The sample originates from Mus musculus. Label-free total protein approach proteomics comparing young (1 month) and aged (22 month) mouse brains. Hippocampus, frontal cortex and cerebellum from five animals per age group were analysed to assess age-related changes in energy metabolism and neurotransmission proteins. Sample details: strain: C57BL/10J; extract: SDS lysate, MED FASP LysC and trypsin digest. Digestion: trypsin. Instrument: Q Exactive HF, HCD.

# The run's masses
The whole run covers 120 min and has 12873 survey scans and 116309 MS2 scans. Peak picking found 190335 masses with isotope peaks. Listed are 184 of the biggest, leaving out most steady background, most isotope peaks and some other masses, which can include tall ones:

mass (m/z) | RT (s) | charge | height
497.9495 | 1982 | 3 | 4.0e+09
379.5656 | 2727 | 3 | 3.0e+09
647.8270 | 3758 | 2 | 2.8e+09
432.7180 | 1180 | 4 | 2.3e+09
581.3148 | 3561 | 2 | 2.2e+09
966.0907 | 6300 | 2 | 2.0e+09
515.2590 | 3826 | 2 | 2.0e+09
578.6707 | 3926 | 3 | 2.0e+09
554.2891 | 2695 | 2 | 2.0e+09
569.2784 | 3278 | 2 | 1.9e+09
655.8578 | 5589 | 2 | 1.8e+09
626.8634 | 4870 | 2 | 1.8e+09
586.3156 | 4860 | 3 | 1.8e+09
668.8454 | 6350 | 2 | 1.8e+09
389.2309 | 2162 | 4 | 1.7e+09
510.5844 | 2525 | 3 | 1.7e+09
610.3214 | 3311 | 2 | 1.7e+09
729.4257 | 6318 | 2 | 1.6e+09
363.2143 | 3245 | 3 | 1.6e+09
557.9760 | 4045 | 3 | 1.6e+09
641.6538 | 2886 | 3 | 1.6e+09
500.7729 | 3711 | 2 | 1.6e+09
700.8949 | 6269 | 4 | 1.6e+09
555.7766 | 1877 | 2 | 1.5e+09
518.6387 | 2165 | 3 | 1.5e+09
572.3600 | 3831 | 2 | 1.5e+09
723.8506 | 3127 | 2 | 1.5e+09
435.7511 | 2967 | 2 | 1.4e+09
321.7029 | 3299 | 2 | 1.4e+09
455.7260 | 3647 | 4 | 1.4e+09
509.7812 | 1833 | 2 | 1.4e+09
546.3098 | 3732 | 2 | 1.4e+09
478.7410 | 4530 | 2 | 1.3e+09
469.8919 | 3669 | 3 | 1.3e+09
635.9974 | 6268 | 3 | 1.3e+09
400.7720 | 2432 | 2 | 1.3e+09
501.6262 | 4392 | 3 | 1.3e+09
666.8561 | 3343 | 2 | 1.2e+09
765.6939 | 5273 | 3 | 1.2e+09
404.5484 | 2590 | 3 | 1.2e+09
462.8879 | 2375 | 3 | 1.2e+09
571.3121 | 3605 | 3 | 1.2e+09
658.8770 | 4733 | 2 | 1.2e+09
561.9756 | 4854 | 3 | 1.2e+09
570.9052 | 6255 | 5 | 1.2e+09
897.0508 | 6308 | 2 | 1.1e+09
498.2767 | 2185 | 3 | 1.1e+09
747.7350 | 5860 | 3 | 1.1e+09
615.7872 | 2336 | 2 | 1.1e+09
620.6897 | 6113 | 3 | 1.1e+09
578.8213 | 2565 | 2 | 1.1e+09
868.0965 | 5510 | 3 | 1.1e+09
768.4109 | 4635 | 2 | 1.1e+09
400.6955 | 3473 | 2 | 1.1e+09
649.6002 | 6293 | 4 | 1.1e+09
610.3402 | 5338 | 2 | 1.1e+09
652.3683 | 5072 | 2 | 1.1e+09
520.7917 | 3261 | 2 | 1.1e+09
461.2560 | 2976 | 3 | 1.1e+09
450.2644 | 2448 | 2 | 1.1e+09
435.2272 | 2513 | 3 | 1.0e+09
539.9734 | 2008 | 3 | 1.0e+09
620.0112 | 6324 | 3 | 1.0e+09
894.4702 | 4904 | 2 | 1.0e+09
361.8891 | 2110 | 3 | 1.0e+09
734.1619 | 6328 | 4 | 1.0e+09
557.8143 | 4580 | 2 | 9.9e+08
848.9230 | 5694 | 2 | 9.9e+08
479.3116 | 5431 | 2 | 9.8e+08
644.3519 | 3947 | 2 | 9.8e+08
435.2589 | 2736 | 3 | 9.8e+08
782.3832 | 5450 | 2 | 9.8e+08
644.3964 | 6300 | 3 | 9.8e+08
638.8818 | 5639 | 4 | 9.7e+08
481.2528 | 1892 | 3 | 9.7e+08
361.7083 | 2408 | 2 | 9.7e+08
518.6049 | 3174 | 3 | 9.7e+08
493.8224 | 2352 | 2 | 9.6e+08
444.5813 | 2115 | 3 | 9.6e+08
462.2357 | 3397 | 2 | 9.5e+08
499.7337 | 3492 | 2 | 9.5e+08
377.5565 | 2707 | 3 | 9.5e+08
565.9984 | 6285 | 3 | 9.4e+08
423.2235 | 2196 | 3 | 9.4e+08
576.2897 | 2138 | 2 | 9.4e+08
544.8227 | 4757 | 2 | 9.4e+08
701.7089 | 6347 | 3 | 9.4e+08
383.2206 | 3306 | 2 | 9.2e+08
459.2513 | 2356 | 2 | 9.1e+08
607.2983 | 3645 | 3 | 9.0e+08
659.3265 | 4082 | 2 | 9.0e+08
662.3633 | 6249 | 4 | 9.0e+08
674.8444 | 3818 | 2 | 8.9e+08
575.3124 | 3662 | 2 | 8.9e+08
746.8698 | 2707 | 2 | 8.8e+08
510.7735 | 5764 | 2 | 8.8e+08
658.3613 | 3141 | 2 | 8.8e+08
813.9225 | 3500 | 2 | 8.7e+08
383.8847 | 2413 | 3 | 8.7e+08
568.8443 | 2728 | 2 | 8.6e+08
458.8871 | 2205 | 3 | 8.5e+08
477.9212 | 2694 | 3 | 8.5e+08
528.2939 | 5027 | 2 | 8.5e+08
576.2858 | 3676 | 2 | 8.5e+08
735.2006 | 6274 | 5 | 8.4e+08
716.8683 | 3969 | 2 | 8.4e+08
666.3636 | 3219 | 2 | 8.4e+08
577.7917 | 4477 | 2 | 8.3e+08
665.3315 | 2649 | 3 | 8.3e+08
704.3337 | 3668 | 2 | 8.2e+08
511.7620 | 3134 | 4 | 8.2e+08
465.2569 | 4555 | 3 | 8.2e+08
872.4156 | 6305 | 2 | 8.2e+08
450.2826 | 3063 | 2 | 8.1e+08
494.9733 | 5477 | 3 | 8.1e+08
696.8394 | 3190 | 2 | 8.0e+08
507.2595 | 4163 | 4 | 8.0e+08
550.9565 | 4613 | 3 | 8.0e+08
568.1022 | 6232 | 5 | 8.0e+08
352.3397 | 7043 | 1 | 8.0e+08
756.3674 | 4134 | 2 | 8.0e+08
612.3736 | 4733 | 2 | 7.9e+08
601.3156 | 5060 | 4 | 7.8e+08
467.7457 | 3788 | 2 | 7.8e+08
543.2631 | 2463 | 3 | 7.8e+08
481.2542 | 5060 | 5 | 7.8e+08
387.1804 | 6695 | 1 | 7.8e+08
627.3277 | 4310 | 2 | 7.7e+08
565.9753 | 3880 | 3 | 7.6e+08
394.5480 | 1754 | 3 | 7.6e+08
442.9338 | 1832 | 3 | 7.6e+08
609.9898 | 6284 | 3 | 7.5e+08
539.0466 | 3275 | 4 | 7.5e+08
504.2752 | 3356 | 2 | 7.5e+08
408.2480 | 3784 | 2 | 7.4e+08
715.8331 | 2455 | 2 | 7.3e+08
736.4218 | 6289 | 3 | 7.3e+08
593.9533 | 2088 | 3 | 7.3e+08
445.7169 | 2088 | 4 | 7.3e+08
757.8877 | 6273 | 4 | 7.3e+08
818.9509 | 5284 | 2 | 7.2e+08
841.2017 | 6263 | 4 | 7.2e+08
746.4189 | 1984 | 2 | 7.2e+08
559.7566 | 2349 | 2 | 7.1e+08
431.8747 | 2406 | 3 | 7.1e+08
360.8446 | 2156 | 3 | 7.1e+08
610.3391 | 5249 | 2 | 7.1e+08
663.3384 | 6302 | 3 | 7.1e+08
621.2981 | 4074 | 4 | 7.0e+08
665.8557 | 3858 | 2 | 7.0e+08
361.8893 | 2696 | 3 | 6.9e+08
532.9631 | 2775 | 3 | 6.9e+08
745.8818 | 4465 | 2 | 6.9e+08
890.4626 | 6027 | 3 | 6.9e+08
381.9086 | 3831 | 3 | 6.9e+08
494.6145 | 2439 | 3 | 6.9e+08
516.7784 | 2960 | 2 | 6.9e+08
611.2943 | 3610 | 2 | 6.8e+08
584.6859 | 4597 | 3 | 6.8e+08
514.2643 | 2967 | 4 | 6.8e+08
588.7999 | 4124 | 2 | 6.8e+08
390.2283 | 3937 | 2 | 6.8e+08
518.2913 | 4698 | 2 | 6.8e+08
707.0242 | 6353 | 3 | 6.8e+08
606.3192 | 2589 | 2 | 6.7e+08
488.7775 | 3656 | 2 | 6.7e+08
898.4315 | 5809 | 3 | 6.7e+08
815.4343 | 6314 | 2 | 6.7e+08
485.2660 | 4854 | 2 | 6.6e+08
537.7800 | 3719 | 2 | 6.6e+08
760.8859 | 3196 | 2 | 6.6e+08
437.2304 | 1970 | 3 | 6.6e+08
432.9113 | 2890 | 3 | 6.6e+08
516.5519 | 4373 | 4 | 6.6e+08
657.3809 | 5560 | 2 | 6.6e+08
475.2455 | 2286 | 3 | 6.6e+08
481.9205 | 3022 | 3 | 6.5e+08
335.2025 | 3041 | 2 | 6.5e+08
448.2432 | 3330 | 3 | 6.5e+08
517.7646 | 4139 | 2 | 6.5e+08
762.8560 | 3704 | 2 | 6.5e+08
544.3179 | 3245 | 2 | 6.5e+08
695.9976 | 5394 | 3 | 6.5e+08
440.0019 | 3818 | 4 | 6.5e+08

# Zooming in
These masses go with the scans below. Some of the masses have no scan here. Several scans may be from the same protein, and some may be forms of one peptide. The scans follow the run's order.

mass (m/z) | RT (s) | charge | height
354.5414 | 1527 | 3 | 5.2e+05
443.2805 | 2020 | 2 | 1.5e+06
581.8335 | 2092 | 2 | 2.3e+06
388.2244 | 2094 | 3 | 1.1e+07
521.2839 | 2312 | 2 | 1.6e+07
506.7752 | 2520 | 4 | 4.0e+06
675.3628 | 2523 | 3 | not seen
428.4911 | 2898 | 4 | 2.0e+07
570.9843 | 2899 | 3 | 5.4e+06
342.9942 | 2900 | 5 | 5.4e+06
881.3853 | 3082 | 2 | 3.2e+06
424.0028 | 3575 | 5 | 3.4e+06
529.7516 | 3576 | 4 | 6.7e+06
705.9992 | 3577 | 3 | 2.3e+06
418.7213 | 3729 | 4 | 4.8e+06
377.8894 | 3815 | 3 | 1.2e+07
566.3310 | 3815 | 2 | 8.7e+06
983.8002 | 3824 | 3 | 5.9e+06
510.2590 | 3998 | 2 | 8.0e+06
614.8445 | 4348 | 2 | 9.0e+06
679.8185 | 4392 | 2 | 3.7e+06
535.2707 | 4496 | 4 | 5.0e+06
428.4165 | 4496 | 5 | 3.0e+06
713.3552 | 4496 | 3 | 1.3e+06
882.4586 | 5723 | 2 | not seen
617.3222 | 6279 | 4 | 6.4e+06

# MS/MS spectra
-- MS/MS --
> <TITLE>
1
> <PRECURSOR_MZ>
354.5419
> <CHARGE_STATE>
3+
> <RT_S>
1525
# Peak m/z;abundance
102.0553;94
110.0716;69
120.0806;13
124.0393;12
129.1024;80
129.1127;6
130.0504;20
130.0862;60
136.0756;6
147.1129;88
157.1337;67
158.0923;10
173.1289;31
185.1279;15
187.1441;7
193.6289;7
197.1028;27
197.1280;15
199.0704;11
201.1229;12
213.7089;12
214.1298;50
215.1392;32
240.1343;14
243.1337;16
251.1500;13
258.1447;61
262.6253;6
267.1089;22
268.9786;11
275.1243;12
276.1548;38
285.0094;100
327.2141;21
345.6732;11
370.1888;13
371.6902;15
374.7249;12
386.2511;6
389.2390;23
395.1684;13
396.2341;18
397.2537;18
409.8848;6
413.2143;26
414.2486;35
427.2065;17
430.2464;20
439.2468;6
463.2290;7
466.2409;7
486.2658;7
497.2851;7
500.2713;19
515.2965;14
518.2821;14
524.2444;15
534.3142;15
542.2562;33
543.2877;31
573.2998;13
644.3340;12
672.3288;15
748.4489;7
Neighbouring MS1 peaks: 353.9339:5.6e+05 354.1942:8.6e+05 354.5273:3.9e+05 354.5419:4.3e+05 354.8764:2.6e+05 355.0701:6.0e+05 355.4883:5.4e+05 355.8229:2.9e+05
Candidates:
* ALETIHHLK, probability 98%
Protein: DmX-like protein 2 (Dmxl2, Q8BPN8)
Annotation:
  147.1129 y1
  397.2537 y3
  534.3142 y4
  748.4489 y6
  374.7249 y6++
  439.2468 y7++
  185.1279 b2
  129.1024 y1-H2O
  130.0862 y1-NH3
  430.2464 y7-H2O++
  157.1337 a2
  102.0553 immonium E
  110.0716 immonium H

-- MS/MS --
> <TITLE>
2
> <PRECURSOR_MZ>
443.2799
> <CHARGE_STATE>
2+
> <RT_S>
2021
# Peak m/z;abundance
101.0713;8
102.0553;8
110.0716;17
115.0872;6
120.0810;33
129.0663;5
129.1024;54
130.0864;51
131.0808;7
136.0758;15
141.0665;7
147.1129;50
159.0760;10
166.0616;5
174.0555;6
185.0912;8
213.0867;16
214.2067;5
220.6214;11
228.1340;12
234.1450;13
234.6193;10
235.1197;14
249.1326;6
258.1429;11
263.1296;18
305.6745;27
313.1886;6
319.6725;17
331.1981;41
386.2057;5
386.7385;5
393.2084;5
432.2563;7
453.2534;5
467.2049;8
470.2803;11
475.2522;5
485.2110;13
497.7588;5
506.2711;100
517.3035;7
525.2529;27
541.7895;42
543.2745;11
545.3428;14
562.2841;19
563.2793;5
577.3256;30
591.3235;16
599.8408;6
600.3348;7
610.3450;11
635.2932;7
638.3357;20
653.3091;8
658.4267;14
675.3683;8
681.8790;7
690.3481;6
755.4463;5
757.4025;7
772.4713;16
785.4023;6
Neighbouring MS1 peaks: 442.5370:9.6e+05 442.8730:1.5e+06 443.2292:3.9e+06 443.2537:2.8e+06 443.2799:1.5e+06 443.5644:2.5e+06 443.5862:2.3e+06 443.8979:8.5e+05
Candidates:
* INLIERK, probability 85%
* none of these, probability 15%
Protein: DmX-like protein 2 (Dmxl2, Q8BPN8)
Annotation:
  147.1129 y1
  432.2563 y3
  545.3428 y4
  658.4267 y5
  772.4713 y6
  386.7385 y6++
  228.1340 b2
  129.1024 y1-H2O
  130.0864 y1-NH3
  755.4463 y6-NH3
  102.0553 immonium E
Likely interfering peptide: SRSHGIFPDPSK (3+), giving y2 234.1450, y3 331.1981, b5 525.2529, b6 638.3357, y6 690.3481, b7 785.4023

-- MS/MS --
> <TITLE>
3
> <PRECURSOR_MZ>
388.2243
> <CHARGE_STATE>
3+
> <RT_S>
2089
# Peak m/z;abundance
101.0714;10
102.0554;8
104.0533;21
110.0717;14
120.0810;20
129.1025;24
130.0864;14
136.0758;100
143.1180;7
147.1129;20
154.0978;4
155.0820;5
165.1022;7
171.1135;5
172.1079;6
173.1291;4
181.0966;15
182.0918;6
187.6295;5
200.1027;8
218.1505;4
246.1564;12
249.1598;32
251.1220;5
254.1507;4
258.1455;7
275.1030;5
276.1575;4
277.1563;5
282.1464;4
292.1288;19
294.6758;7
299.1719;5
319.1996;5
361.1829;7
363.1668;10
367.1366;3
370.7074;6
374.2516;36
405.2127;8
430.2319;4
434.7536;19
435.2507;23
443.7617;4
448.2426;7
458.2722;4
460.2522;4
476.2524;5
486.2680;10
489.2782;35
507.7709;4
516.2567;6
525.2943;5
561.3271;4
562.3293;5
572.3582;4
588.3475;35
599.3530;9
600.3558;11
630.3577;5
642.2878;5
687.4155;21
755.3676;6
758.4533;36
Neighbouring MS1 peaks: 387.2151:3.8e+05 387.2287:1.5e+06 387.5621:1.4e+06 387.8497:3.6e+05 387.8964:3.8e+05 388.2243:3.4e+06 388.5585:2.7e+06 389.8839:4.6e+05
Candidates:
* LYQAVVDARK, probability 99%
Protein: DmX-like protein 2 (Dmxl2, Q8BPN8)
Annotation:
  147.1129 y1
  374.2516 y3
  187.6295 y3++
  489.2782 y4
  588.3475 y5
  294.6758 y5++
  687.4155 y6
  758.4533 y7
  443.7617 y8++
  525.2943 y9++
  277.1563 b2
  405.2127 b3
  476.2524 b4
  129.1025 y1-H2O
  130.0864 y1-NH3
  434.7536 y8-H2O++
  435.2507 y8-NH3++
  249.1598 a2
  143.1180 internal AV-CO
  171.1135 internal AV
  172.1079 internal QA-CO
  200.1027 internal QA
  292.1288 internal YQ
  299.1719 internal QAV
  363.1668 internal YQA
  101.0714 immonium Q
  136.0758 immonium Y

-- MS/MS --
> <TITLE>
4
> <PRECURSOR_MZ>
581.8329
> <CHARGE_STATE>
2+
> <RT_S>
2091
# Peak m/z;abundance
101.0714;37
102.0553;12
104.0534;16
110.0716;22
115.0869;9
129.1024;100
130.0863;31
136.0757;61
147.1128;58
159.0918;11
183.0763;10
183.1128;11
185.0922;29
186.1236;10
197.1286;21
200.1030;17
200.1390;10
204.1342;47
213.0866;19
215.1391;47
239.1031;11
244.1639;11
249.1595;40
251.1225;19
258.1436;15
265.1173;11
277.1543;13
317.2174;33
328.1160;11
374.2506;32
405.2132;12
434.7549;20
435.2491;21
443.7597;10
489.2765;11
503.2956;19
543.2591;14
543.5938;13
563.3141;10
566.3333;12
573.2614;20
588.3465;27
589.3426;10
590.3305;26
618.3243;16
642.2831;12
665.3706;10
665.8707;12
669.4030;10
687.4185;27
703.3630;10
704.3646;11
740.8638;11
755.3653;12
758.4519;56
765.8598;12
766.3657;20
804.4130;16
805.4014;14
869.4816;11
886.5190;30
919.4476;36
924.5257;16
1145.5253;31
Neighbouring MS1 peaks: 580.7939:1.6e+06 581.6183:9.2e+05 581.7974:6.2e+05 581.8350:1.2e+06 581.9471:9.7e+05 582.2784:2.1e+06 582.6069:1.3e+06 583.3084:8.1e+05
Same neutral mass as scan 3, at another charge and at about the same time. Shared peaks include that scan's b3, y1, y3, y4, y5, y6, y7 and y8++.
Candidates:
* LYQAVVDARK, probability 99%
Protein: DmX-like protein 2 (Dmxl2, Q8BPN8)
Annotation:
  147.1128 y1
  374.2506 y3
  489.2765 y4
  588.3465 y5
  687.4185 y6
  758.4519 y7
  886.5190 y8
  443.7597 y8++
  277.1543 b2
  405.2132 b3
  129.1024 y1-H2O
  130.0863 y1-NH3
  669.4030 y6-H2O
  869.4816 y8-NH3
  434.7549 y8-H2O++
  435.2491 y8-NH3++
  249.1595 a2
  101.0714 immonium Q
  136.0757 immonium Y
Likely interfering peptide: DPDAAKPEDWDERAK (3+), giving b2 213.0866, b3 328.1160, y4 503.2956, y5 618.3243, y9 1145.5253

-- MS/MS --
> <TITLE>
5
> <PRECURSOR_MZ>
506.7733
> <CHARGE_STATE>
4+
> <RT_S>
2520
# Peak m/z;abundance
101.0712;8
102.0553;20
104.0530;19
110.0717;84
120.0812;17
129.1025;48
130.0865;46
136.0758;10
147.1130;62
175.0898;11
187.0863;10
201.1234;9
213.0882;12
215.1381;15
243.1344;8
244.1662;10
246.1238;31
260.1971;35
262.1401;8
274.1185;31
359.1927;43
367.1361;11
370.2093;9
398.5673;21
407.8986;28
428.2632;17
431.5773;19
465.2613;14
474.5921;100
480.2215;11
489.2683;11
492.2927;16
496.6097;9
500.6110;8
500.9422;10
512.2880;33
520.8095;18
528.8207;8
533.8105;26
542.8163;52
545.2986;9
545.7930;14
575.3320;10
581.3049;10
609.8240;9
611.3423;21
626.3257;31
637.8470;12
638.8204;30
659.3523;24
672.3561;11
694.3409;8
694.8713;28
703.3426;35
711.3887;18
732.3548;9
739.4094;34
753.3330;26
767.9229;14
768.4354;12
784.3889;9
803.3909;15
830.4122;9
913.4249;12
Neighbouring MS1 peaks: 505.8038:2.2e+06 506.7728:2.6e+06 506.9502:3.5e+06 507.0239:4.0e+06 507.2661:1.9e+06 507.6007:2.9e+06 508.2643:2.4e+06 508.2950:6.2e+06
Candidates:
* GQRRSSVLVTHAELMPDK, probability 99%
Protein: DmX-like protein 2 (Dmxl2, Q8BPN8)
Annotation:
  147.1130 y1
  262.1401 y2
  359.1927 y3
  732.3548 y6
  803.3909 y7
  672.3561 b6
  492.2927 b9++
  542.8163 b10++
  611.3423 b11++
  407.8986 b11+++
  431.5773 b12+++
  711.3887 b13++
  474.5921 b13+++
  767.9229 b14++
  512.2880 b14+++
  129.1025 y1-H2O
  130.0865 y1-NH3
  533.8105 b10-H2O++
  201.1234 internal VT
  213.0882 internal PD
  215.1381 internal EL-CO
  243.1344 internal EL
  101.0712 immonium Q
  102.0553 immonium E
  104.0530 immonium M
  110.0717 immonium H

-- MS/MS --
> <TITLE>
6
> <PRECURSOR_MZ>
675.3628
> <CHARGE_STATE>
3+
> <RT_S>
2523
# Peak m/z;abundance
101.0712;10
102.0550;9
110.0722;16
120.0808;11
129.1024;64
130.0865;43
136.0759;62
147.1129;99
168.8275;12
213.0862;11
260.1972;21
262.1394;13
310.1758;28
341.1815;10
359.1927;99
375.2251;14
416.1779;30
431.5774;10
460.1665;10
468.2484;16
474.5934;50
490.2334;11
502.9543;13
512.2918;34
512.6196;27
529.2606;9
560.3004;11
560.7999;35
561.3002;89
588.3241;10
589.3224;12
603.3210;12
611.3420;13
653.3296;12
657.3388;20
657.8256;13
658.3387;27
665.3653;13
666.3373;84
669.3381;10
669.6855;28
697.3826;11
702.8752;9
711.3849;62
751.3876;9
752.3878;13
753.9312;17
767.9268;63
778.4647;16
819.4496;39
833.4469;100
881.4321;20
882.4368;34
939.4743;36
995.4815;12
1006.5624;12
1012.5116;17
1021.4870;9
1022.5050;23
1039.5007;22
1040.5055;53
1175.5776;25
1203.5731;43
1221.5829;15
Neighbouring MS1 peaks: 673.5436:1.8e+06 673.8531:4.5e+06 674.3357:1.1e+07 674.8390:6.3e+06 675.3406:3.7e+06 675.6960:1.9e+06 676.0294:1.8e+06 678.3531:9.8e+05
Same neutral mass as scan 5, in a different charge state and at about the same time. Recurring here: scan 5's b11++, b13++, b14++, y1, y2 and y3.
Candidates:
* GQRRSSVLVTHAELMPDK, probability 90%
Protein: DmX-like protein 2 (Dmxl2, Q8BPN8)
Annotation:
  147.1129 y1
  262.1394 y2
  359.1927 y3
  490.2334 y4
  603.3210 y5
  611.3420 b11++
  711.3849 b13++
  767.9268 b14++
  833.4469 b15++
  129.1024 y1-H2O
  130.0865 y1-NH3
  341.1815 y3-H2O
  702.8752 b13-NH3++
  669.6855 precursor-NH3+++
  101.0712 immonium Q
  102.0550 immonium E
  110.0722 immonium H

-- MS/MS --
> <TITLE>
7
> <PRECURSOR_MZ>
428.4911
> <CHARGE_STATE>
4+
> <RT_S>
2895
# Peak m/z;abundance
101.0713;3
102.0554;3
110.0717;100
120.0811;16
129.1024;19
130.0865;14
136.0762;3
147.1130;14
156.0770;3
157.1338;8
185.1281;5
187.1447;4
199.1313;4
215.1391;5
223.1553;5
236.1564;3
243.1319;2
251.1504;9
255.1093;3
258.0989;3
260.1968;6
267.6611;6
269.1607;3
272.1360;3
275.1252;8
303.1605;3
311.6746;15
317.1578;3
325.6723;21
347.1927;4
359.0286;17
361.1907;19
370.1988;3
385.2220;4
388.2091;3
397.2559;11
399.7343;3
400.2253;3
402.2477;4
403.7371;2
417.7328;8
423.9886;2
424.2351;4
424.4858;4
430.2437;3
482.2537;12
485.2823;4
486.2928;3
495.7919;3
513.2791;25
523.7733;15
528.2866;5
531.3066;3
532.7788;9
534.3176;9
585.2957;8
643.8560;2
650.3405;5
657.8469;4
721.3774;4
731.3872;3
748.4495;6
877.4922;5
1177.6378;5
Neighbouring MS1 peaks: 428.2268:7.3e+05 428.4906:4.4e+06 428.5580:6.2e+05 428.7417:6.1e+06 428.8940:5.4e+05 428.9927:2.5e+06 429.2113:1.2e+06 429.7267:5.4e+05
Compared with scan 1, the neutral mass is about 649.33 Da heavier. Shared peaks include that scan's y1, y3, y4 and y6.
Candidates:
* DRIQHALETIHHLK, probability 99%
Protein: DmX-like protein 2 (Dmxl2, Q8BPN8)
Annotation:
  147.1130 y1
  260.1968 y2
  397.2559 y3
  199.1313 y3++
  534.3176 y4
  267.6611 y4++
  748.4495 y6
  877.4922 y7
  495.7919 y8++
  531.3066 y9++
  400.2253 y10+++
  399.7343 y13++++
  272.1360 b2
  385.2220 b3
  513.2791 b4
  650.3405 b5
  325.6723 b5++
  721.3774 b6
  361.1907 b6++
  417.7328 b7++
  482.2537 b8++
  532.7788 b9++
  1177.6378 b10
  657.8469 b11++
  129.1024 y1-H2O
  130.0865 y1-NH3
  430.2437 y7-H2O++
  255.1093 b2-NH3
  317.1578 b5-NH3++
  523.7733 b9-H2O++
  485.2823 a4
  423.9886 precursor-H2O++++
  424.2351 precursor-NH3++++
  157.1338 internal AL-CO
  185.1281 internal AL
  187.1447 internal TI-CO
  215.1391 internal TI
  223.1553 internal IH-CO
  243.1319 internal LE
  251.1504 internal IH
  275.1252 internal HH
  388.2091 internal IHH
  101.0713 immonium Q
  102.0554 immonium E
  110.0717 immonium H
  424.4858 precursor-NH3++++ iso1

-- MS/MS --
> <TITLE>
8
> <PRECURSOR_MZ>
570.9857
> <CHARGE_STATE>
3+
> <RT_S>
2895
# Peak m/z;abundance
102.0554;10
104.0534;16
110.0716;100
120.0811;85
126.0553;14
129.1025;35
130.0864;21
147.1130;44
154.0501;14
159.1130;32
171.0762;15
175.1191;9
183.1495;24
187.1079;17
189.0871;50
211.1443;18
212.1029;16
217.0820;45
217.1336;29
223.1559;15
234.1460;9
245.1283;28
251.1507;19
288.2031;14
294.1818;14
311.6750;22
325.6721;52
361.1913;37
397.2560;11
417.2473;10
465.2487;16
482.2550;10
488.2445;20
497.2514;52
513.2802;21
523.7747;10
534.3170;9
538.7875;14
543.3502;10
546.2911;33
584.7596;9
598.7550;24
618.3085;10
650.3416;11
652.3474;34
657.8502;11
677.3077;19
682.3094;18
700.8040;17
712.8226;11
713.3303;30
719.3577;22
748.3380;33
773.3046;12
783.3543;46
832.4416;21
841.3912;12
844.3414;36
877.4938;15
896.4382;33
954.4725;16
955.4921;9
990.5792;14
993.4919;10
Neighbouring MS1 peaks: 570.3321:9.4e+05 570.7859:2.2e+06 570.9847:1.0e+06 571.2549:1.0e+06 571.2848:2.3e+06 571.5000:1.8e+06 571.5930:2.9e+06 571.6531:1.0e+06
Same neutral mass as scan 7, in a different charge state and at about the same time. The peaks in common include that scan's b5++, b6++, b8++, b11++, y1, y3, y4 and y7.
Candidates:
* DRIQHALETIHHLK, probability 99%
Protein: DmX-like protein 2 (Dmxl2, Q8BPN8)
Annotation:
  147.1130 y1
  397.2560 y3
  534.3170 y4
  877.4938 y7
  990.5792 y8
  513.2802 b4
  650.3416 b5
  325.6721 b5++
  361.1913 b6++
  482.2550 b8++
  657.8502 b11++
  129.1025 y1-H2O
  130.0864 y1-NH3
  523.7747 b9-H2O++
  102.0554 immonium E
  110.0716 immonium H

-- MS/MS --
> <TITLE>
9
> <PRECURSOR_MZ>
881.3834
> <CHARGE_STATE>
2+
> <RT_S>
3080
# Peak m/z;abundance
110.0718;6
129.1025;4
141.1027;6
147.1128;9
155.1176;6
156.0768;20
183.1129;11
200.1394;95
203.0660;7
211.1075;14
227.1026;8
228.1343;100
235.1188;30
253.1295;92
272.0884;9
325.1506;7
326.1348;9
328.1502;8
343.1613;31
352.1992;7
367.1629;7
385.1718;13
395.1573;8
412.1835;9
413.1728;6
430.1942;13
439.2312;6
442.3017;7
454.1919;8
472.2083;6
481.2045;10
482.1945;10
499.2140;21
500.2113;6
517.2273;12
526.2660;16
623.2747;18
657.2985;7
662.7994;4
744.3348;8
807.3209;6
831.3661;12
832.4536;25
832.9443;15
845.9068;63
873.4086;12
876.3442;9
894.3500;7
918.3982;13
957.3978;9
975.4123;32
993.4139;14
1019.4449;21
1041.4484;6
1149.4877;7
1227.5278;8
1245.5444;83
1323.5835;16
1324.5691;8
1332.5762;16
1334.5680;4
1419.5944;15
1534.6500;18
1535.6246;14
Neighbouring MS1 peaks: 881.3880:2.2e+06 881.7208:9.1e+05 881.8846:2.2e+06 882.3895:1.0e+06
Candidates:
* NLDSSPETSSSMSSVPH, probability 99%
Protein: DmX-like protein 2 (Dmxl2, Q8BPN8)
Annotation:
  156.0768 y1
  253.1295 y2
  352.1992 y3
  439.2312 y4
  526.2660 y5
  657.2985 y6
  744.3348 y7
  831.3661 y8
  918.3982 y9
  1019.4449 y10
  1245.5444 y12
  623.2747 y12++
  1332.5762 y13
  1419.5944 y14
  1534.6500 y15
  228.1343 b2
  343.1613 b3
  430.1942 b4
  517.2273 b5
  235.1188 y2-H2O
  1227.5278 y12-H2O
  211.1075 b2-NH3
  325.1506 b3-H2O
  326.1348 b3-NH3
  412.1835 b4-H2O
  499.2140 b5-H2O
  200.1394 a2
  203.0660 internal DS
  227.1026 internal PE
  328.1502 internal PET
  110.0718 immonium H

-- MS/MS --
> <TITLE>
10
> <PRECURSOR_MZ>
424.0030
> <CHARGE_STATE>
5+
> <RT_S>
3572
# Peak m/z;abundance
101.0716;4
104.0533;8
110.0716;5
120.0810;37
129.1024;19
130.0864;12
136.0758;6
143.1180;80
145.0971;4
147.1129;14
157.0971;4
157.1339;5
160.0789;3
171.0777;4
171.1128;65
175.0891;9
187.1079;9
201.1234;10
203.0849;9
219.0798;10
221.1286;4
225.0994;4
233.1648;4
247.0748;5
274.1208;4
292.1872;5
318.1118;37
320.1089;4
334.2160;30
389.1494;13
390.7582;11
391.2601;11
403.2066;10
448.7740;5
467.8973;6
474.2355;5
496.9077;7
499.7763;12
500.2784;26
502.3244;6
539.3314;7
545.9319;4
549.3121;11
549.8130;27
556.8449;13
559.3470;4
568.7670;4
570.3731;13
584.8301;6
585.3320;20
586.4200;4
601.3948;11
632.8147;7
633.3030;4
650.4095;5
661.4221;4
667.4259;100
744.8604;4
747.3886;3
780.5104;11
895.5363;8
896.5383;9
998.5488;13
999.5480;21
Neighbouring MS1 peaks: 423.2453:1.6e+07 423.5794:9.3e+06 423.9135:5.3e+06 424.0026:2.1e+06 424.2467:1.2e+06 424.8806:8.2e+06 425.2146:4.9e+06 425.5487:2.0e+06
Candidates:
* MTTFFSHNFNEDRWRK, probability 90%
Protein: DmX-like protein 2 (Dmxl2, Q8BPN8)
Annotation:
  147.1129 y1
  632.8147 y9++
  467.8973 y10+++
  744.8604 y11++
  496.9077 y11+++
  545.9319 y12+++
  129.1024 y1-H2O
  130.0864 y1-NH3
  104.0533 immonium M
  110.0716 immonium H
  120.0810 immonium F
Likely interfering peptide: VAVCDIPPRGLK (3+), giving b2 171.1128, y5 570.3731, y6 667.4259, y7 780.5104, y8 895.5363, y9 998.5488

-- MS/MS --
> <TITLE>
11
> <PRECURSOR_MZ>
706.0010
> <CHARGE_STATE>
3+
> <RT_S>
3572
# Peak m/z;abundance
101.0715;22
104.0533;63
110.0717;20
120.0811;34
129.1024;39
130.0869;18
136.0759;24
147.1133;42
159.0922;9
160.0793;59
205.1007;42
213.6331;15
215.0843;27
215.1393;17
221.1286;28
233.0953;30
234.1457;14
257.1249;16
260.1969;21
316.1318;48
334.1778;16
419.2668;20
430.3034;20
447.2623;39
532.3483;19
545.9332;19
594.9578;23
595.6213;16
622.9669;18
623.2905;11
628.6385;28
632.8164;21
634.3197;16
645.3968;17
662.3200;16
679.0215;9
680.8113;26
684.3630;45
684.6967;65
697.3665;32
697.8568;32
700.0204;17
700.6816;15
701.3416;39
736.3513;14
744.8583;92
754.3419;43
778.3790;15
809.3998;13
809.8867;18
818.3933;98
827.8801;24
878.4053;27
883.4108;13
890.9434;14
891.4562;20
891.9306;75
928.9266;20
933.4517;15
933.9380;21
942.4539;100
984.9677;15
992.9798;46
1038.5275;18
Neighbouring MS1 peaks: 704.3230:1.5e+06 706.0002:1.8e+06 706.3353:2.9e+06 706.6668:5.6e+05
Same neutral mass as scan 10, at another charge and at about the same time. The peaks in common include scan 10's y1, y9++ and y11++.
Candidates:
* MTTFFSHNFNEDRWRK, probability 99%
Protein: DmX-like protein 2 (Dmxl2, Q8BPN8)
Annotation:
  147.1133 y1
  645.3968 y4
  632.8164 y9++
  701.3416 y10++
  744.8583 y11++
  818.3933 y12++
  891.9306 y13++
  594.9578 y13+++
  942.4539 y14++
  628.6385 y14+++
  992.9798 y15++
  662.3200 y15+++
  233.0953 b2
  129.1024 y1-H2O
  130.0869 y1-NH3
  736.3513 y11-NH3++
  809.3998 y12-H2O++
  809.8867 y12-NH3++
  883.4108 y13-NH3++
  933.4517 y14-H2O++
  933.9380 y14-NH3++
  215.0843 b2-H2O
  316.1318 b3-H2O
  205.1007 a2
  104.0533 immonium M
  110.0717 immonium H
  120.0811 immonium F
  159.0922 immonium W

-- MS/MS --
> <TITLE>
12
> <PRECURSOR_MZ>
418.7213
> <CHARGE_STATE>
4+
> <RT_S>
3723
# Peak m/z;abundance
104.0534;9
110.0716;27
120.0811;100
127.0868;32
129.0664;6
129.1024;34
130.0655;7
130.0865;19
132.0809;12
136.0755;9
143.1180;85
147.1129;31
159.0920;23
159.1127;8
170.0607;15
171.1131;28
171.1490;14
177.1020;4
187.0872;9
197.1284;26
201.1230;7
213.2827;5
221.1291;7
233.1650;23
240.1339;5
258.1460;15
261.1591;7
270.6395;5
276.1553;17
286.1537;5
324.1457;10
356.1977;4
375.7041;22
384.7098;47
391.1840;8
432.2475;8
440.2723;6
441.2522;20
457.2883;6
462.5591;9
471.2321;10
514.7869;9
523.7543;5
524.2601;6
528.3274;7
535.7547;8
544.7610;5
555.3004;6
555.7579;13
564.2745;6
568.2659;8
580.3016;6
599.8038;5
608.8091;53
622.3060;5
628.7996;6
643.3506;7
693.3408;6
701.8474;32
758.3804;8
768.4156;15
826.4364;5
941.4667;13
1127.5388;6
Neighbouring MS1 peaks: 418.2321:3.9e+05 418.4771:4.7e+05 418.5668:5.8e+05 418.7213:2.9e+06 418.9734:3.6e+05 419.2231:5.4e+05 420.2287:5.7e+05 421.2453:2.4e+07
Candidates:
* AVVWGLFRSQHDEK, probability 99%
Protein: DmX-like protein 2 (Dmxl2, Q8BPN8)
Annotation:
  147.1129 y1
  276.1553 y2
  391.1840 y3
  523.7543 y8++
  580.3016 y9++
  608.8091 y10++
  701.8474 y11++
  171.1131 b2
  129.1024 y1-H2O
  130.0865 y1-NH3
  258.1460 y2-H2O
  187.0872 y3-H2O++
  599.8038 y10-H2O++
  693.3408 y11-NH3++
  143.1180 a2
  233.1650 internal LF-CO
  261.1591 internal LF
  286.1537 internal VW
  110.0716 immonium H
  120.0811 immonium F
  159.0920 immonium W
  524.2601 y8++ iso1

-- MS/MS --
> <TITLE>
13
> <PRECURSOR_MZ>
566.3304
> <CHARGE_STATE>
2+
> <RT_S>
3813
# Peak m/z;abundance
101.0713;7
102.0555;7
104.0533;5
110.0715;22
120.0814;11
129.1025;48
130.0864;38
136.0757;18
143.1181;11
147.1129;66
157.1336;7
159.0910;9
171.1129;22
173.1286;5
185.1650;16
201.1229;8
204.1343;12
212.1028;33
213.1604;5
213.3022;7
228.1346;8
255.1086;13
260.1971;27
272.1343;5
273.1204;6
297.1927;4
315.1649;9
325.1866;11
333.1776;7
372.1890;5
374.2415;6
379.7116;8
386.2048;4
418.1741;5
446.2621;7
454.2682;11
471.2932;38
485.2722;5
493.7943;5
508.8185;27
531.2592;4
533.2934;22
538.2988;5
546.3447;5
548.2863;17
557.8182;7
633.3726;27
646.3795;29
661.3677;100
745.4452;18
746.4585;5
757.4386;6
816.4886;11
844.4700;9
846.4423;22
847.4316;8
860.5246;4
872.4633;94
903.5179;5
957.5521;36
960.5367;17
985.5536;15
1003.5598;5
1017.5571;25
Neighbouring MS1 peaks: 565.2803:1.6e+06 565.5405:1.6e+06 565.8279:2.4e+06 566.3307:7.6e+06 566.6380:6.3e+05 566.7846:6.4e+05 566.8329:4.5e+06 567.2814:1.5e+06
Candidates:
* DRYLIPNIK, probability 99%
Protein: DmX-like protein 2 (Dmxl2, Q8BPN8)
Annotation:
  147.1129 y1
  260.1971 y2
  374.2415 y3
  471.2932 y4
  860.5246 y7
  508.8185 y8++
  272.1343 b2
  548.2863 b4
  661.3677 b5
  379.7116 b6++
  872.4633 b7
  985.5536 b8
  129.1025 y1-H2O
  130.0864 y1-NH3
  454.2682 y4-NH3
  255.1086 b2-NH3
  418.1741 b3-NH3
  531.2592 b4-NH3
  633.3726 a5
  844.4700 a7
  957.5521 a8
  557.8182 precursor-NH3++
  212.1028 internal PN
  228.1346 internal NI
  325.1866 internal IPN
  546.3447 internal RYLI
  136.0757 immonium Y

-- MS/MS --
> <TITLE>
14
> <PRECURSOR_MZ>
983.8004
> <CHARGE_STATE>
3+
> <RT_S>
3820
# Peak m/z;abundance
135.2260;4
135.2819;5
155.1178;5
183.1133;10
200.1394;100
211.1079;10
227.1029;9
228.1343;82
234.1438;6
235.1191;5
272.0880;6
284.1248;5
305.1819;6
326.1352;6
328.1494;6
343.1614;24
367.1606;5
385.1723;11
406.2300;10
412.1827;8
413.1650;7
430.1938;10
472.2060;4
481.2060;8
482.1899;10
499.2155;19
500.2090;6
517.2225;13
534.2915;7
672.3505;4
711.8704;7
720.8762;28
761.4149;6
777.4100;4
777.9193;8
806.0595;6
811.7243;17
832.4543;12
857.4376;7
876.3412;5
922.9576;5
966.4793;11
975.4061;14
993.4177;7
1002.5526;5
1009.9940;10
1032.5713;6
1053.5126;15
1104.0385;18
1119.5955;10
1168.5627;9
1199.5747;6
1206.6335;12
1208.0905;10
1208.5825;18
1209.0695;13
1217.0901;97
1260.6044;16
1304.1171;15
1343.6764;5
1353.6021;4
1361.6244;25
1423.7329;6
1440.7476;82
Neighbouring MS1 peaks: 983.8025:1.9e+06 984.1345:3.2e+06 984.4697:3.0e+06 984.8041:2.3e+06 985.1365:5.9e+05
Against scan 9, this peptide measures about 1187.63 Da heavier. The peaks in common include scan 9's b2, b3, b4 and b5. Moved by the same mass, divided by the ion's charge: scan 9's y2 to 1440.7476 (y14 here), y12++ to 1217.0901 (y24++ here).
Candidates:
* NLDSSPETSSSMSSVPHSSSIANLQTASK, probability 99%
Protein: DmX-like protein 2 (Dmxl2, Q8BPN8)
Annotation:
  234.1438 y2
  305.1819 y3
  406.2300 y4
  534.2915 y5
  761.4149 y7
  832.4543 y8
  1032.5713 y10
  1119.5955 y11
  1206.6335 y12
  672.3505 y13++
  1440.7476 y14
  720.8762 y14++
  857.4376 y17++
  922.9576 y18++
  966.4793 y19++
  1009.9940 y20++
  1053.5126 y21++
  1104.0385 y22++
  1168.5627 y23++
  1217.0901 y24++
  1260.6044 y25++
  1304.1171 y26++
  1361.6244 y27++
  228.1343 b2
  343.1614 b3
  430.1938 b4
  517.2225 b5
  1423.7329 y14-NH3
  711.8704 y14-H2O++
  211.1079 b2-NH3
  326.1352 b3-NH3
  412.1827 b4-H2O
  413.1650 b4-NH3
  499.2155 b5-H2O
  200.1394 a2
  227.1029 internal PE
  235.1191 internal PH
  328.1494 internal PET

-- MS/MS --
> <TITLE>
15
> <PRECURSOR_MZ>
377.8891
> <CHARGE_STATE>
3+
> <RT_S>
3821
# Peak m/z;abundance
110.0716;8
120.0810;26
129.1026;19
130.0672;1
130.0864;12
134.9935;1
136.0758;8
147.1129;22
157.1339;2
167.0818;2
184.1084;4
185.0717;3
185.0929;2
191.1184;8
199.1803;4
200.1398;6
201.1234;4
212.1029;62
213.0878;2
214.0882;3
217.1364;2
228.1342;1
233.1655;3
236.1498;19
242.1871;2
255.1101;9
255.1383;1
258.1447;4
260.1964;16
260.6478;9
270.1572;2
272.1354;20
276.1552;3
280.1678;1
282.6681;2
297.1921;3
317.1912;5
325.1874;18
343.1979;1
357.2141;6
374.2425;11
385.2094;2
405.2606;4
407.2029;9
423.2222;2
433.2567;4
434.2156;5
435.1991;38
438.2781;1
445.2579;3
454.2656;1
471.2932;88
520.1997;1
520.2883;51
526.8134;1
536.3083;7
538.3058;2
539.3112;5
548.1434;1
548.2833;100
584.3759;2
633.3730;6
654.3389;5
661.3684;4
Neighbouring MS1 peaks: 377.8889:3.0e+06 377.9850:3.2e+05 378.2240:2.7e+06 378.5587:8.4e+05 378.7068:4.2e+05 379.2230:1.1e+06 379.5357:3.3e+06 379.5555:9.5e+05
The same neutral mass as scan 13, in a different charge state and at about the same time. The peaks in common include that scan's b2, b4, b5, y1, y2, y3 and y4.
Candidates:
* DRYLIPNIK, probability 99%
Protein: DmX-like protein 2 (Dmxl2, Q8BPN8)
Annotation:
  147.1129 y1
  260.1964 y2
  374.2425 y3
  471.2932 y4
  236.1498 y4++
  584.3759 y5
  272.1354 b2
  435.1991 b3
  548.2833 b4
  661.3684 b5
  129.1026 y1-H2O
  130.0864 y1-NH3
  242.1871 y2-H2O
  357.2141 y3-NH3
  454.2656 y4-NH3
  255.1101 b2-NH3
  407.2029 a3
  520.2883 a4
  633.3730 a5
  184.1084 internal PN-CO
  200.1398 internal NI-CO
  212.1029 internal PN
  228.1342 internal NI
  325.1874 internal IPN
  433.2567 internal RYL
  136.0758 immonium Y

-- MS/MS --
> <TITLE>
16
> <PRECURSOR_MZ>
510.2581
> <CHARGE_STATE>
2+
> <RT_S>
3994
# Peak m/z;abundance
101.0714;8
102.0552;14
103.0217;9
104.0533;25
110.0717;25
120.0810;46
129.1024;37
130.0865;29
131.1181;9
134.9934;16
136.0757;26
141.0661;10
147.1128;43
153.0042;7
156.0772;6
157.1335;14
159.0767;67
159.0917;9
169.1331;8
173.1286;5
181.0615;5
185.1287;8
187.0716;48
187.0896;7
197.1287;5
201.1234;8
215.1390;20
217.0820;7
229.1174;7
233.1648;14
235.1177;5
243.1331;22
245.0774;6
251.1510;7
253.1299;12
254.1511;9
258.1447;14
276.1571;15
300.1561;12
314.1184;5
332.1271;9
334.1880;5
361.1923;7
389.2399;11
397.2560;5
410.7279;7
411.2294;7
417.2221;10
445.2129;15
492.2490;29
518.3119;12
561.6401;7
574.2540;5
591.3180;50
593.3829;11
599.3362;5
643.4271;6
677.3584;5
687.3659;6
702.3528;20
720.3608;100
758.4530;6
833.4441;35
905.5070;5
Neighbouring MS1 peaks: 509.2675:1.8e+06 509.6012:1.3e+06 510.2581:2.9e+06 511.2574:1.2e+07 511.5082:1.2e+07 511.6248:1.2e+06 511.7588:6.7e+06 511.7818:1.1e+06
Candidates:
* DAIEVCLEK, probability 99%
Protein: DmX-like protein 2 (Dmxl2, Q8BPN8) (or a close relative)
Annotation:
  147.1128 y1
  276.1571 y2
  389.2399 y3
  492.2490 y4
  591.3180 y5
  720.3608 y6
  833.4441 y7
  417.2221 y7++
  187.0716 b2
  300.1561 b3
  129.1024 y1-H2O
  130.0865 y1-NH3
  258.1447 y2-H2O
  702.3528 y6-H2O
  159.0767 a2
  157.1335 internal AI-CO
  185.1287 internal AI
  201.1234 internal EV-CO
  215.1390 internal IE-CO
  229.1174 internal EV
  243.1331 internal IE
  314.1184 internal EVC-H2O
  332.1271 internal EVC
  445.2129 internal IEVC
  102.0552 immonium E

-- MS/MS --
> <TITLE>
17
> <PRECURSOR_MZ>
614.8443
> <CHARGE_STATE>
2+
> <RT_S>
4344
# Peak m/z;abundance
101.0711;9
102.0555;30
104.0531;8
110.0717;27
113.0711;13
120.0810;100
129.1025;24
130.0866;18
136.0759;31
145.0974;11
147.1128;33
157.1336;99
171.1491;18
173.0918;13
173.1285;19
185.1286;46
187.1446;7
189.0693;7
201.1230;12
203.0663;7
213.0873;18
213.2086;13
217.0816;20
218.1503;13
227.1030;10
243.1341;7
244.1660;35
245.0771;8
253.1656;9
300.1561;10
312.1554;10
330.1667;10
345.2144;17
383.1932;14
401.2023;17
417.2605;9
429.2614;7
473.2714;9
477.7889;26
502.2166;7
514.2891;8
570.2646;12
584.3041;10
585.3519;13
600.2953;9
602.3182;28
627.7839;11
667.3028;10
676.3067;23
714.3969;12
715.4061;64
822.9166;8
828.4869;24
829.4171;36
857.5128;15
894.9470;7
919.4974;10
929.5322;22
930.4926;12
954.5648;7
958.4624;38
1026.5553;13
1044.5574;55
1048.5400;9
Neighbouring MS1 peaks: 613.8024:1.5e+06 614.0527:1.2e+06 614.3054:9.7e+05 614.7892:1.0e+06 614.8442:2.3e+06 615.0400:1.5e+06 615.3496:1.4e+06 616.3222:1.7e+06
Candidates:
* ALDTLLEQTPK, probability 99%
Protein: DmX-like protein 2 (Dmxl2, Q8BPN8)
Annotation:
  147.1128 y1
  244.1660 y2
  345.2144 y3
  473.2714 y4
  602.3182 y5
  715.4061 y6
  828.4869 y7
  929.5322 y8
  1044.5574 y9
  185.1286 b2
  300.1561 b3
  401.2023 b4
  514.2891 b5
  129.1025 y1-H2O
  130.0866 y1-NH3
  584.3041 y5-H2O
  1026.5553 y9-H2O
  383.1932 b4-H2O
  157.1336 a2
  217.0816 internal DT
  243.1341 internal LE
  312.1554 internal LDT-H2O
  330.1667 internal LDT
  101.0711 immonium Q
  102.0555 immonium E

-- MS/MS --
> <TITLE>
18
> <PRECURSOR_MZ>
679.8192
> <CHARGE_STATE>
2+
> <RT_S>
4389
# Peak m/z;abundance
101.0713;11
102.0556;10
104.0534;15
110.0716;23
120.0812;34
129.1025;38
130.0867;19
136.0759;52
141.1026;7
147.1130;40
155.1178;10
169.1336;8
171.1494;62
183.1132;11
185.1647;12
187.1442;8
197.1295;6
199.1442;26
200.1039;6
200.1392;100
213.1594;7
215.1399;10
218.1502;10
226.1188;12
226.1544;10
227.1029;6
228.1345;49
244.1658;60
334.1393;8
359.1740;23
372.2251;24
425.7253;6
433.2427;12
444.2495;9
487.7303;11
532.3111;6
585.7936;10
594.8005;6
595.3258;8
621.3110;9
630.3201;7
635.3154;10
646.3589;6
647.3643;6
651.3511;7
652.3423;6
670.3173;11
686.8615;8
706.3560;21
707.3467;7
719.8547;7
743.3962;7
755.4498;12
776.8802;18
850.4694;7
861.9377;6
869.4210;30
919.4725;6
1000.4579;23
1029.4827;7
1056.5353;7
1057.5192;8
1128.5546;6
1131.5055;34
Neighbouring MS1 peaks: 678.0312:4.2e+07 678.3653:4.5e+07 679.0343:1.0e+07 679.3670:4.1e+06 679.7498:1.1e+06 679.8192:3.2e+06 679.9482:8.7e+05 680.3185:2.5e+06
Candidates:
* NIMMYACVNATK, probability 99%
Protein: DmX-like protein 2 (Dmxl2, Q8BPN8)
Annotation:
  147.1130 y1
  433.2427 y4
  532.3111 y5
  635.3154 y6
  706.3560 y7
  869.4210 y8
  1000.4579 y9
  1131.5055 y10
  228.1345 b2
  359.1740 b3
  129.1025 y1-H2O
  130.0867 y1-NH3
  200.1392 a2
  104.0534 immonium M
  136.0759 immonium Y

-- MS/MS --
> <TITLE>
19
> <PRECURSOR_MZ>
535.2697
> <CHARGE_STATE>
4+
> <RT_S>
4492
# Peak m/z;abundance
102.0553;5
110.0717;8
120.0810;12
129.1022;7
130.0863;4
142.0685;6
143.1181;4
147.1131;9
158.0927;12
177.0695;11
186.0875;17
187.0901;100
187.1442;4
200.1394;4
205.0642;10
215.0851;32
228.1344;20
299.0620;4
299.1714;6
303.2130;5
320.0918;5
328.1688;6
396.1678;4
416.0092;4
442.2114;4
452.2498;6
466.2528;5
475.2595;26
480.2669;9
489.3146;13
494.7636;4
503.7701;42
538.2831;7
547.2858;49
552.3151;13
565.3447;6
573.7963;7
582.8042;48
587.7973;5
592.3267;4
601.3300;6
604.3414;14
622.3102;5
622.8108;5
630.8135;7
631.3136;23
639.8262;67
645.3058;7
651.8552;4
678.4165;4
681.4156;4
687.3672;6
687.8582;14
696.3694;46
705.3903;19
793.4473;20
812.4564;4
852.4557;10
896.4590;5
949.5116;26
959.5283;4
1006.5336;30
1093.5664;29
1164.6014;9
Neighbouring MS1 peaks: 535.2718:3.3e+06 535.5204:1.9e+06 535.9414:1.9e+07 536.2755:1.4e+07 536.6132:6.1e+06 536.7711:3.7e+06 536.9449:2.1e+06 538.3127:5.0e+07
Candidates:
* EFHFTSSTEIFMHQLRK, probability 90%
Protein: DmX-like protein 2 (Dmxl2, Q8BPN8)
Annotation:
  147.1131 y1
  303.2130 y2
  681.4156 y5
  812.4564 y6
  959.5283 y7
  480.2669 y7++
  601.3300 y9++
  651.8552 y10++
  129.1022 y1-H2O
  130.0863 y1-NH3
  200.1394 y3-NH3++
  592.3267 y9-H2O++
  396.1678 b3-H2O
  102.0553 a1
  110.0717 immonium H
  120.0810 immonium F

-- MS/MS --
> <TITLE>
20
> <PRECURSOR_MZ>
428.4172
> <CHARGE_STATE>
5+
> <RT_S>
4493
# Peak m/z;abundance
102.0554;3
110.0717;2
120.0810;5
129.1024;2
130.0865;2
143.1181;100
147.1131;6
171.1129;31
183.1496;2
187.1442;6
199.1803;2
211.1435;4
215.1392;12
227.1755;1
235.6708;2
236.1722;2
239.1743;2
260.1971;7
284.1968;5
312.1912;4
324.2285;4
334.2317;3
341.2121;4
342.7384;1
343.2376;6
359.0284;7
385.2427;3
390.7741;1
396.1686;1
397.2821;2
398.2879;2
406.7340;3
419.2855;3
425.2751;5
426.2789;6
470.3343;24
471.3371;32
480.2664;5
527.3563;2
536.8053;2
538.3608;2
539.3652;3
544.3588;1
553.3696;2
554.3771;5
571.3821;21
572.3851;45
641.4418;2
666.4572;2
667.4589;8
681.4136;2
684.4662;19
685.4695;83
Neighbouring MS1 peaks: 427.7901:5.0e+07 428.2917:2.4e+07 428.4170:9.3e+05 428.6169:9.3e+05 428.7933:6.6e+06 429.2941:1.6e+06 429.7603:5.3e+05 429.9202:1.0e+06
The same neutral mass as scan 19, in a different charge state and at about the same time. Recurring here: scan 19's y1, y5 and y7++.
Candidates:
* EFHFTSSTEIFMHQLRK, probability 90%
Protein: DmX-like protein 2 (Dmxl2, Q8BPN8)
Annotation:
  147.1131 y1
  544.3588 y4
  681.4136 y5
  341.2121 y5++
  406.7340 y6++
  480.2664 y7++
  536.8053 y8++
  129.1024 y1-H2O
  130.0865 y1-NH3
  398.2879 y3-H2O
  396.1686 b3-H2O
  102.0554 a1
  110.0717 immonium H
  120.0810 immonium F

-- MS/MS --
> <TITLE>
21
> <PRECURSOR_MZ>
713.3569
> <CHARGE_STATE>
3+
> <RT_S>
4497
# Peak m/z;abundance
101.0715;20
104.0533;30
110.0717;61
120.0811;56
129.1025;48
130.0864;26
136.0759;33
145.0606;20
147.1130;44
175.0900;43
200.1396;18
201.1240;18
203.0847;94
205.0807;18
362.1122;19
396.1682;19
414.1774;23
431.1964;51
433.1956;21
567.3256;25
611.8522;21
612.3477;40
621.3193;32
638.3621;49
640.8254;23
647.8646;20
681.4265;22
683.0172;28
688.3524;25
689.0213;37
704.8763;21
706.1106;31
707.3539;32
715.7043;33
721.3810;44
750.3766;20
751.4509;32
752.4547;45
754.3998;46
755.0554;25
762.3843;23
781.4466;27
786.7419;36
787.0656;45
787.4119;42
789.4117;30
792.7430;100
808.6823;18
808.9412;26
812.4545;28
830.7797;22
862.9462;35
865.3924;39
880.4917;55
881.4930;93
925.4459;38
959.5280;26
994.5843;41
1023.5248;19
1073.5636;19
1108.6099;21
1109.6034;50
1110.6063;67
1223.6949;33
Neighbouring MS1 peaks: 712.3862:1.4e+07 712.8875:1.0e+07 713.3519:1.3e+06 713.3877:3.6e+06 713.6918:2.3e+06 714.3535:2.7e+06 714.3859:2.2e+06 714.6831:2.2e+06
The same neutral mass as scan 19, in a different charge state and at about the same time. Recurring here: that scan's y1, y5, y6 and y7.
Candidates:
* EFHFTSSTEIFMHQLRK, probability 90%
Protein: DmX-like protein 2 (Dmxl2, Q8BPN8)
Annotation:
  147.1130 y1
  681.4265 y5
  812.4545 y6
  959.5280 y7
  789.4117 y13++
  862.9462 y14++
  621.3193 y15+++
  414.1774 b3
  129.1025 y1-H2O
  130.0864 y1-NH3
  200.1396 y3-NH3++
  396.1682 b3-H2O
  707.3539 precursor-H2O+++
  101.0715 immonium Q
  104.0533 immonium M
  110.0717 immonium H
  120.0811 immonium F
Likely interfering peptide: MALDIEIATYRK (2+), giving b2 203.0847, b4 431.1964, y4 567.3256, y5 638.3621, y6 751.4509, y7 880.4917, y9 1108.6099

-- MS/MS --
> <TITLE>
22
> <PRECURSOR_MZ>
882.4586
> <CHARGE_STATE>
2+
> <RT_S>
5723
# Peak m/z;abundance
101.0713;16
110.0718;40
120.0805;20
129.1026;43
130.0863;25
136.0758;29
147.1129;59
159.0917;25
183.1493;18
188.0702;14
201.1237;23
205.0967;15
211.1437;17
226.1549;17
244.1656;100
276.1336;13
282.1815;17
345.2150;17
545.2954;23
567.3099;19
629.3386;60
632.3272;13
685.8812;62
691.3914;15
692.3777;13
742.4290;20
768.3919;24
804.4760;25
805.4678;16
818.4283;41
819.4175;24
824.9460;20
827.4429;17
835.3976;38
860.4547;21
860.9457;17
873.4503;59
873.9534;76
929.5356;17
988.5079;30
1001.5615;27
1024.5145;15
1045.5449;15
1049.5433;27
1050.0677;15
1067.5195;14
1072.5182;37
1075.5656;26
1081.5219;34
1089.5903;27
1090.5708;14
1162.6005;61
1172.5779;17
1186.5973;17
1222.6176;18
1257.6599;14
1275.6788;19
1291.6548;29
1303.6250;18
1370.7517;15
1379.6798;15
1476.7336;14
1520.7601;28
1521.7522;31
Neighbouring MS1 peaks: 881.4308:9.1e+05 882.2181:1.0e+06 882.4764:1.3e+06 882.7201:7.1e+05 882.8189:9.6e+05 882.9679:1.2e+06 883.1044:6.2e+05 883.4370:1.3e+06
Relative to scan 17, the neutral mass is about 535.23 Da heavier. Recurring here: that scan's y1, y2, y3 and y8. Shifted by that mass: that scan's b3 to 835.3976 (b7 here).
Candidates:
* DYTRALDTLLEQTPK, probability 90%
Protein: DmX-like protein 2 (Dmxl2, Q8BPN8)
Annotation:
  147.1129 y1
  244.1656 y2
  345.2150 y3
  929.5356 y8
  824.9460 y14++
  835.3976 b7
  1049.5433 b9
  1162.6005 b10
  1291.6548 b11
  1520.7601 b13
  129.1026 y1-H2O
  130.0863 y1-NH3
  226.1549 y2-H2O
  873.4503 precursor-H2O++
  873.9534 precursor-NH3++
  101.0713 immonium Q
  136.0758 immonium Y
  1521.7522 b13 iso1

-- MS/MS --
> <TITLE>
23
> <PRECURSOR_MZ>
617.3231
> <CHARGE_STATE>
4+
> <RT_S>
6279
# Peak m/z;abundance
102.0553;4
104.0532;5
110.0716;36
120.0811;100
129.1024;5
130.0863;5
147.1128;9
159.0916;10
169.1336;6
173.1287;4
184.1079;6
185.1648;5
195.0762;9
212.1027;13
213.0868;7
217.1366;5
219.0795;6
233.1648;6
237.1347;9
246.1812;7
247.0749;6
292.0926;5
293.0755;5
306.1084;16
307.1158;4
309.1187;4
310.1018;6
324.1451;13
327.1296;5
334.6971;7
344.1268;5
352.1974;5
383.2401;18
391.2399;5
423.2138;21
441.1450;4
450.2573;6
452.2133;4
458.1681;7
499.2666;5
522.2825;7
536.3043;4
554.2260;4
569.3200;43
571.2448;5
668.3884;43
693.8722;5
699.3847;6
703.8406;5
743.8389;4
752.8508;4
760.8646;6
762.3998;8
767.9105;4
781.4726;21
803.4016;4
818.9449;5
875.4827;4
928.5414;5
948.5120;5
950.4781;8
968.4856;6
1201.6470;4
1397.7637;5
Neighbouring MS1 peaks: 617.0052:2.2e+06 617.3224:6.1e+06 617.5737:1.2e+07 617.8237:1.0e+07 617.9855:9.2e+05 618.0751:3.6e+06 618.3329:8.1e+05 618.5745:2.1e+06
Candidates:
* NPDMLFTIHPVDGTFLVWHVK, probability 99%
Protein: DmX-like protein 2 (Dmxl2, Q8BPN8)
Annotation:
  147.1128 y1
  246.1812 y2
  383.2401 y3
  569.3200 y4
  668.3884 y5
  334.6971 y5++
  781.4726 y6
  391.2399 y6++
  928.5414 y7
  1201.6470 y10
  1397.7637 y12
  699.3847 y12++
  767.9105 y13++
  948.5120 y16++
  212.1027 b2
  327.1296 b3
  458.1681 b4
  129.1024 y1-H2O
  130.0863 y1-NH3
  195.0762 b2-NH3
  309.1187 b3-H2O
  310.1018 b3-NH3
  441.1450 b4-NH3
  554.2260 b5-NH3
  760.8646 b14-H2O++
  184.1079 a2
  213.0868 internal PD
  219.0795 internal DM-CO
  237.1347 internal HV
  247.0749 internal DM
  324.1451 internal WH
  344.1268 internal PDM
  352.1974 internal TIH
  423.2138 internal VWH
  499.2666 internal FTIH
  522.2825 internal VWHV
  104.0532 immonium M
  110.0716 immonium H
  120.0811 immonium F
  159.0916 immonium W

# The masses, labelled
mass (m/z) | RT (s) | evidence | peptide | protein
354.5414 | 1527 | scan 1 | ALETIHHLK | Dmxl2
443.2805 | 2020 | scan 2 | INLIERK | Dmxl2
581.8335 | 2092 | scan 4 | LYQAVVDARK | Dmxl2
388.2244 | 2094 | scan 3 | LYQAVVDARK | Dmxl2
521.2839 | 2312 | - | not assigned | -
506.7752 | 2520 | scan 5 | GQRRSSVLVTHAELMPDK | Dmxl2
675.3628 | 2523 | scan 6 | GQRRSSVLVTHAELMPDK | Dmxl2
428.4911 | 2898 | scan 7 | DRIQHALETIHHLK | Dmxl2
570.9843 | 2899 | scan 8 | DRIQHALETIHHLK | Dmxl2
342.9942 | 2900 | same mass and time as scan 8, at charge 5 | DRIQHALETIHHLK | Dmxl2
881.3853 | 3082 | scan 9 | NLDSSPETSSSMSSVPH | Dmxl2
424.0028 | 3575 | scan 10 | MTTFFSHNFNEDRWRK | Dmxl2
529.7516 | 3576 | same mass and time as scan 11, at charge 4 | MTTFFSHNFNEDRWRK | Dmxl2
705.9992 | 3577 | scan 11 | MTTFFSHNFNEDRWRK | Dmxl2
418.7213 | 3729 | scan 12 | AVVWGLFRSQHDEK | Dmxl2
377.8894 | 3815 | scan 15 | DRYLIPNIK | Dmxl2
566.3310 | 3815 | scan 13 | DRYLIPNIK | Dmxl2
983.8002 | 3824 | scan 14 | NLDSSPETSSSMSSVPHSSSIANLQTASK | Dmxl2
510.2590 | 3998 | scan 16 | DAIEVCLEK | Dmxl2 (or a close relative)
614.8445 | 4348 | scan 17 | ALDTLLEQTPK | Dmxl2
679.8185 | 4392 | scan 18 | NIMMYACVNATK | Dmxl2
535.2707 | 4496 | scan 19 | EFHFTSSTEIFMHQLRK | Dmxl2
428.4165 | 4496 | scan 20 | EFHFTSSTEIFMHQLRK | Dmxl2
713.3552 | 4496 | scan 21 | EFHFTSSTEIFMHQLRK | Dmxl2
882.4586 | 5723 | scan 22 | DYTRALDTLLEQTPK | Dmxl2
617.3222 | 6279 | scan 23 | NPDMLFTIHPVDGTFLVWHVK | Dmxl2

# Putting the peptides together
- Scans 1, 2, 3, 4, 5, 6, 7, 8, 9, 10, 11, 12, 13, 14, 15, 16, 17, 18, 19, 20, 21, 22 and 23: 16 peptides of DmX-like protein 2 (Dmxl2, Q8BPN8). These scans cover residues 303-316, 321-338, 397-413, 505-525, 561-572, 791-800, 942-970, 1159-1167, 1676-1705, 1735-1743, 1806-1820 and 1876-1882 of its 3032 residues. 1 of the peptides could also come from a close relative.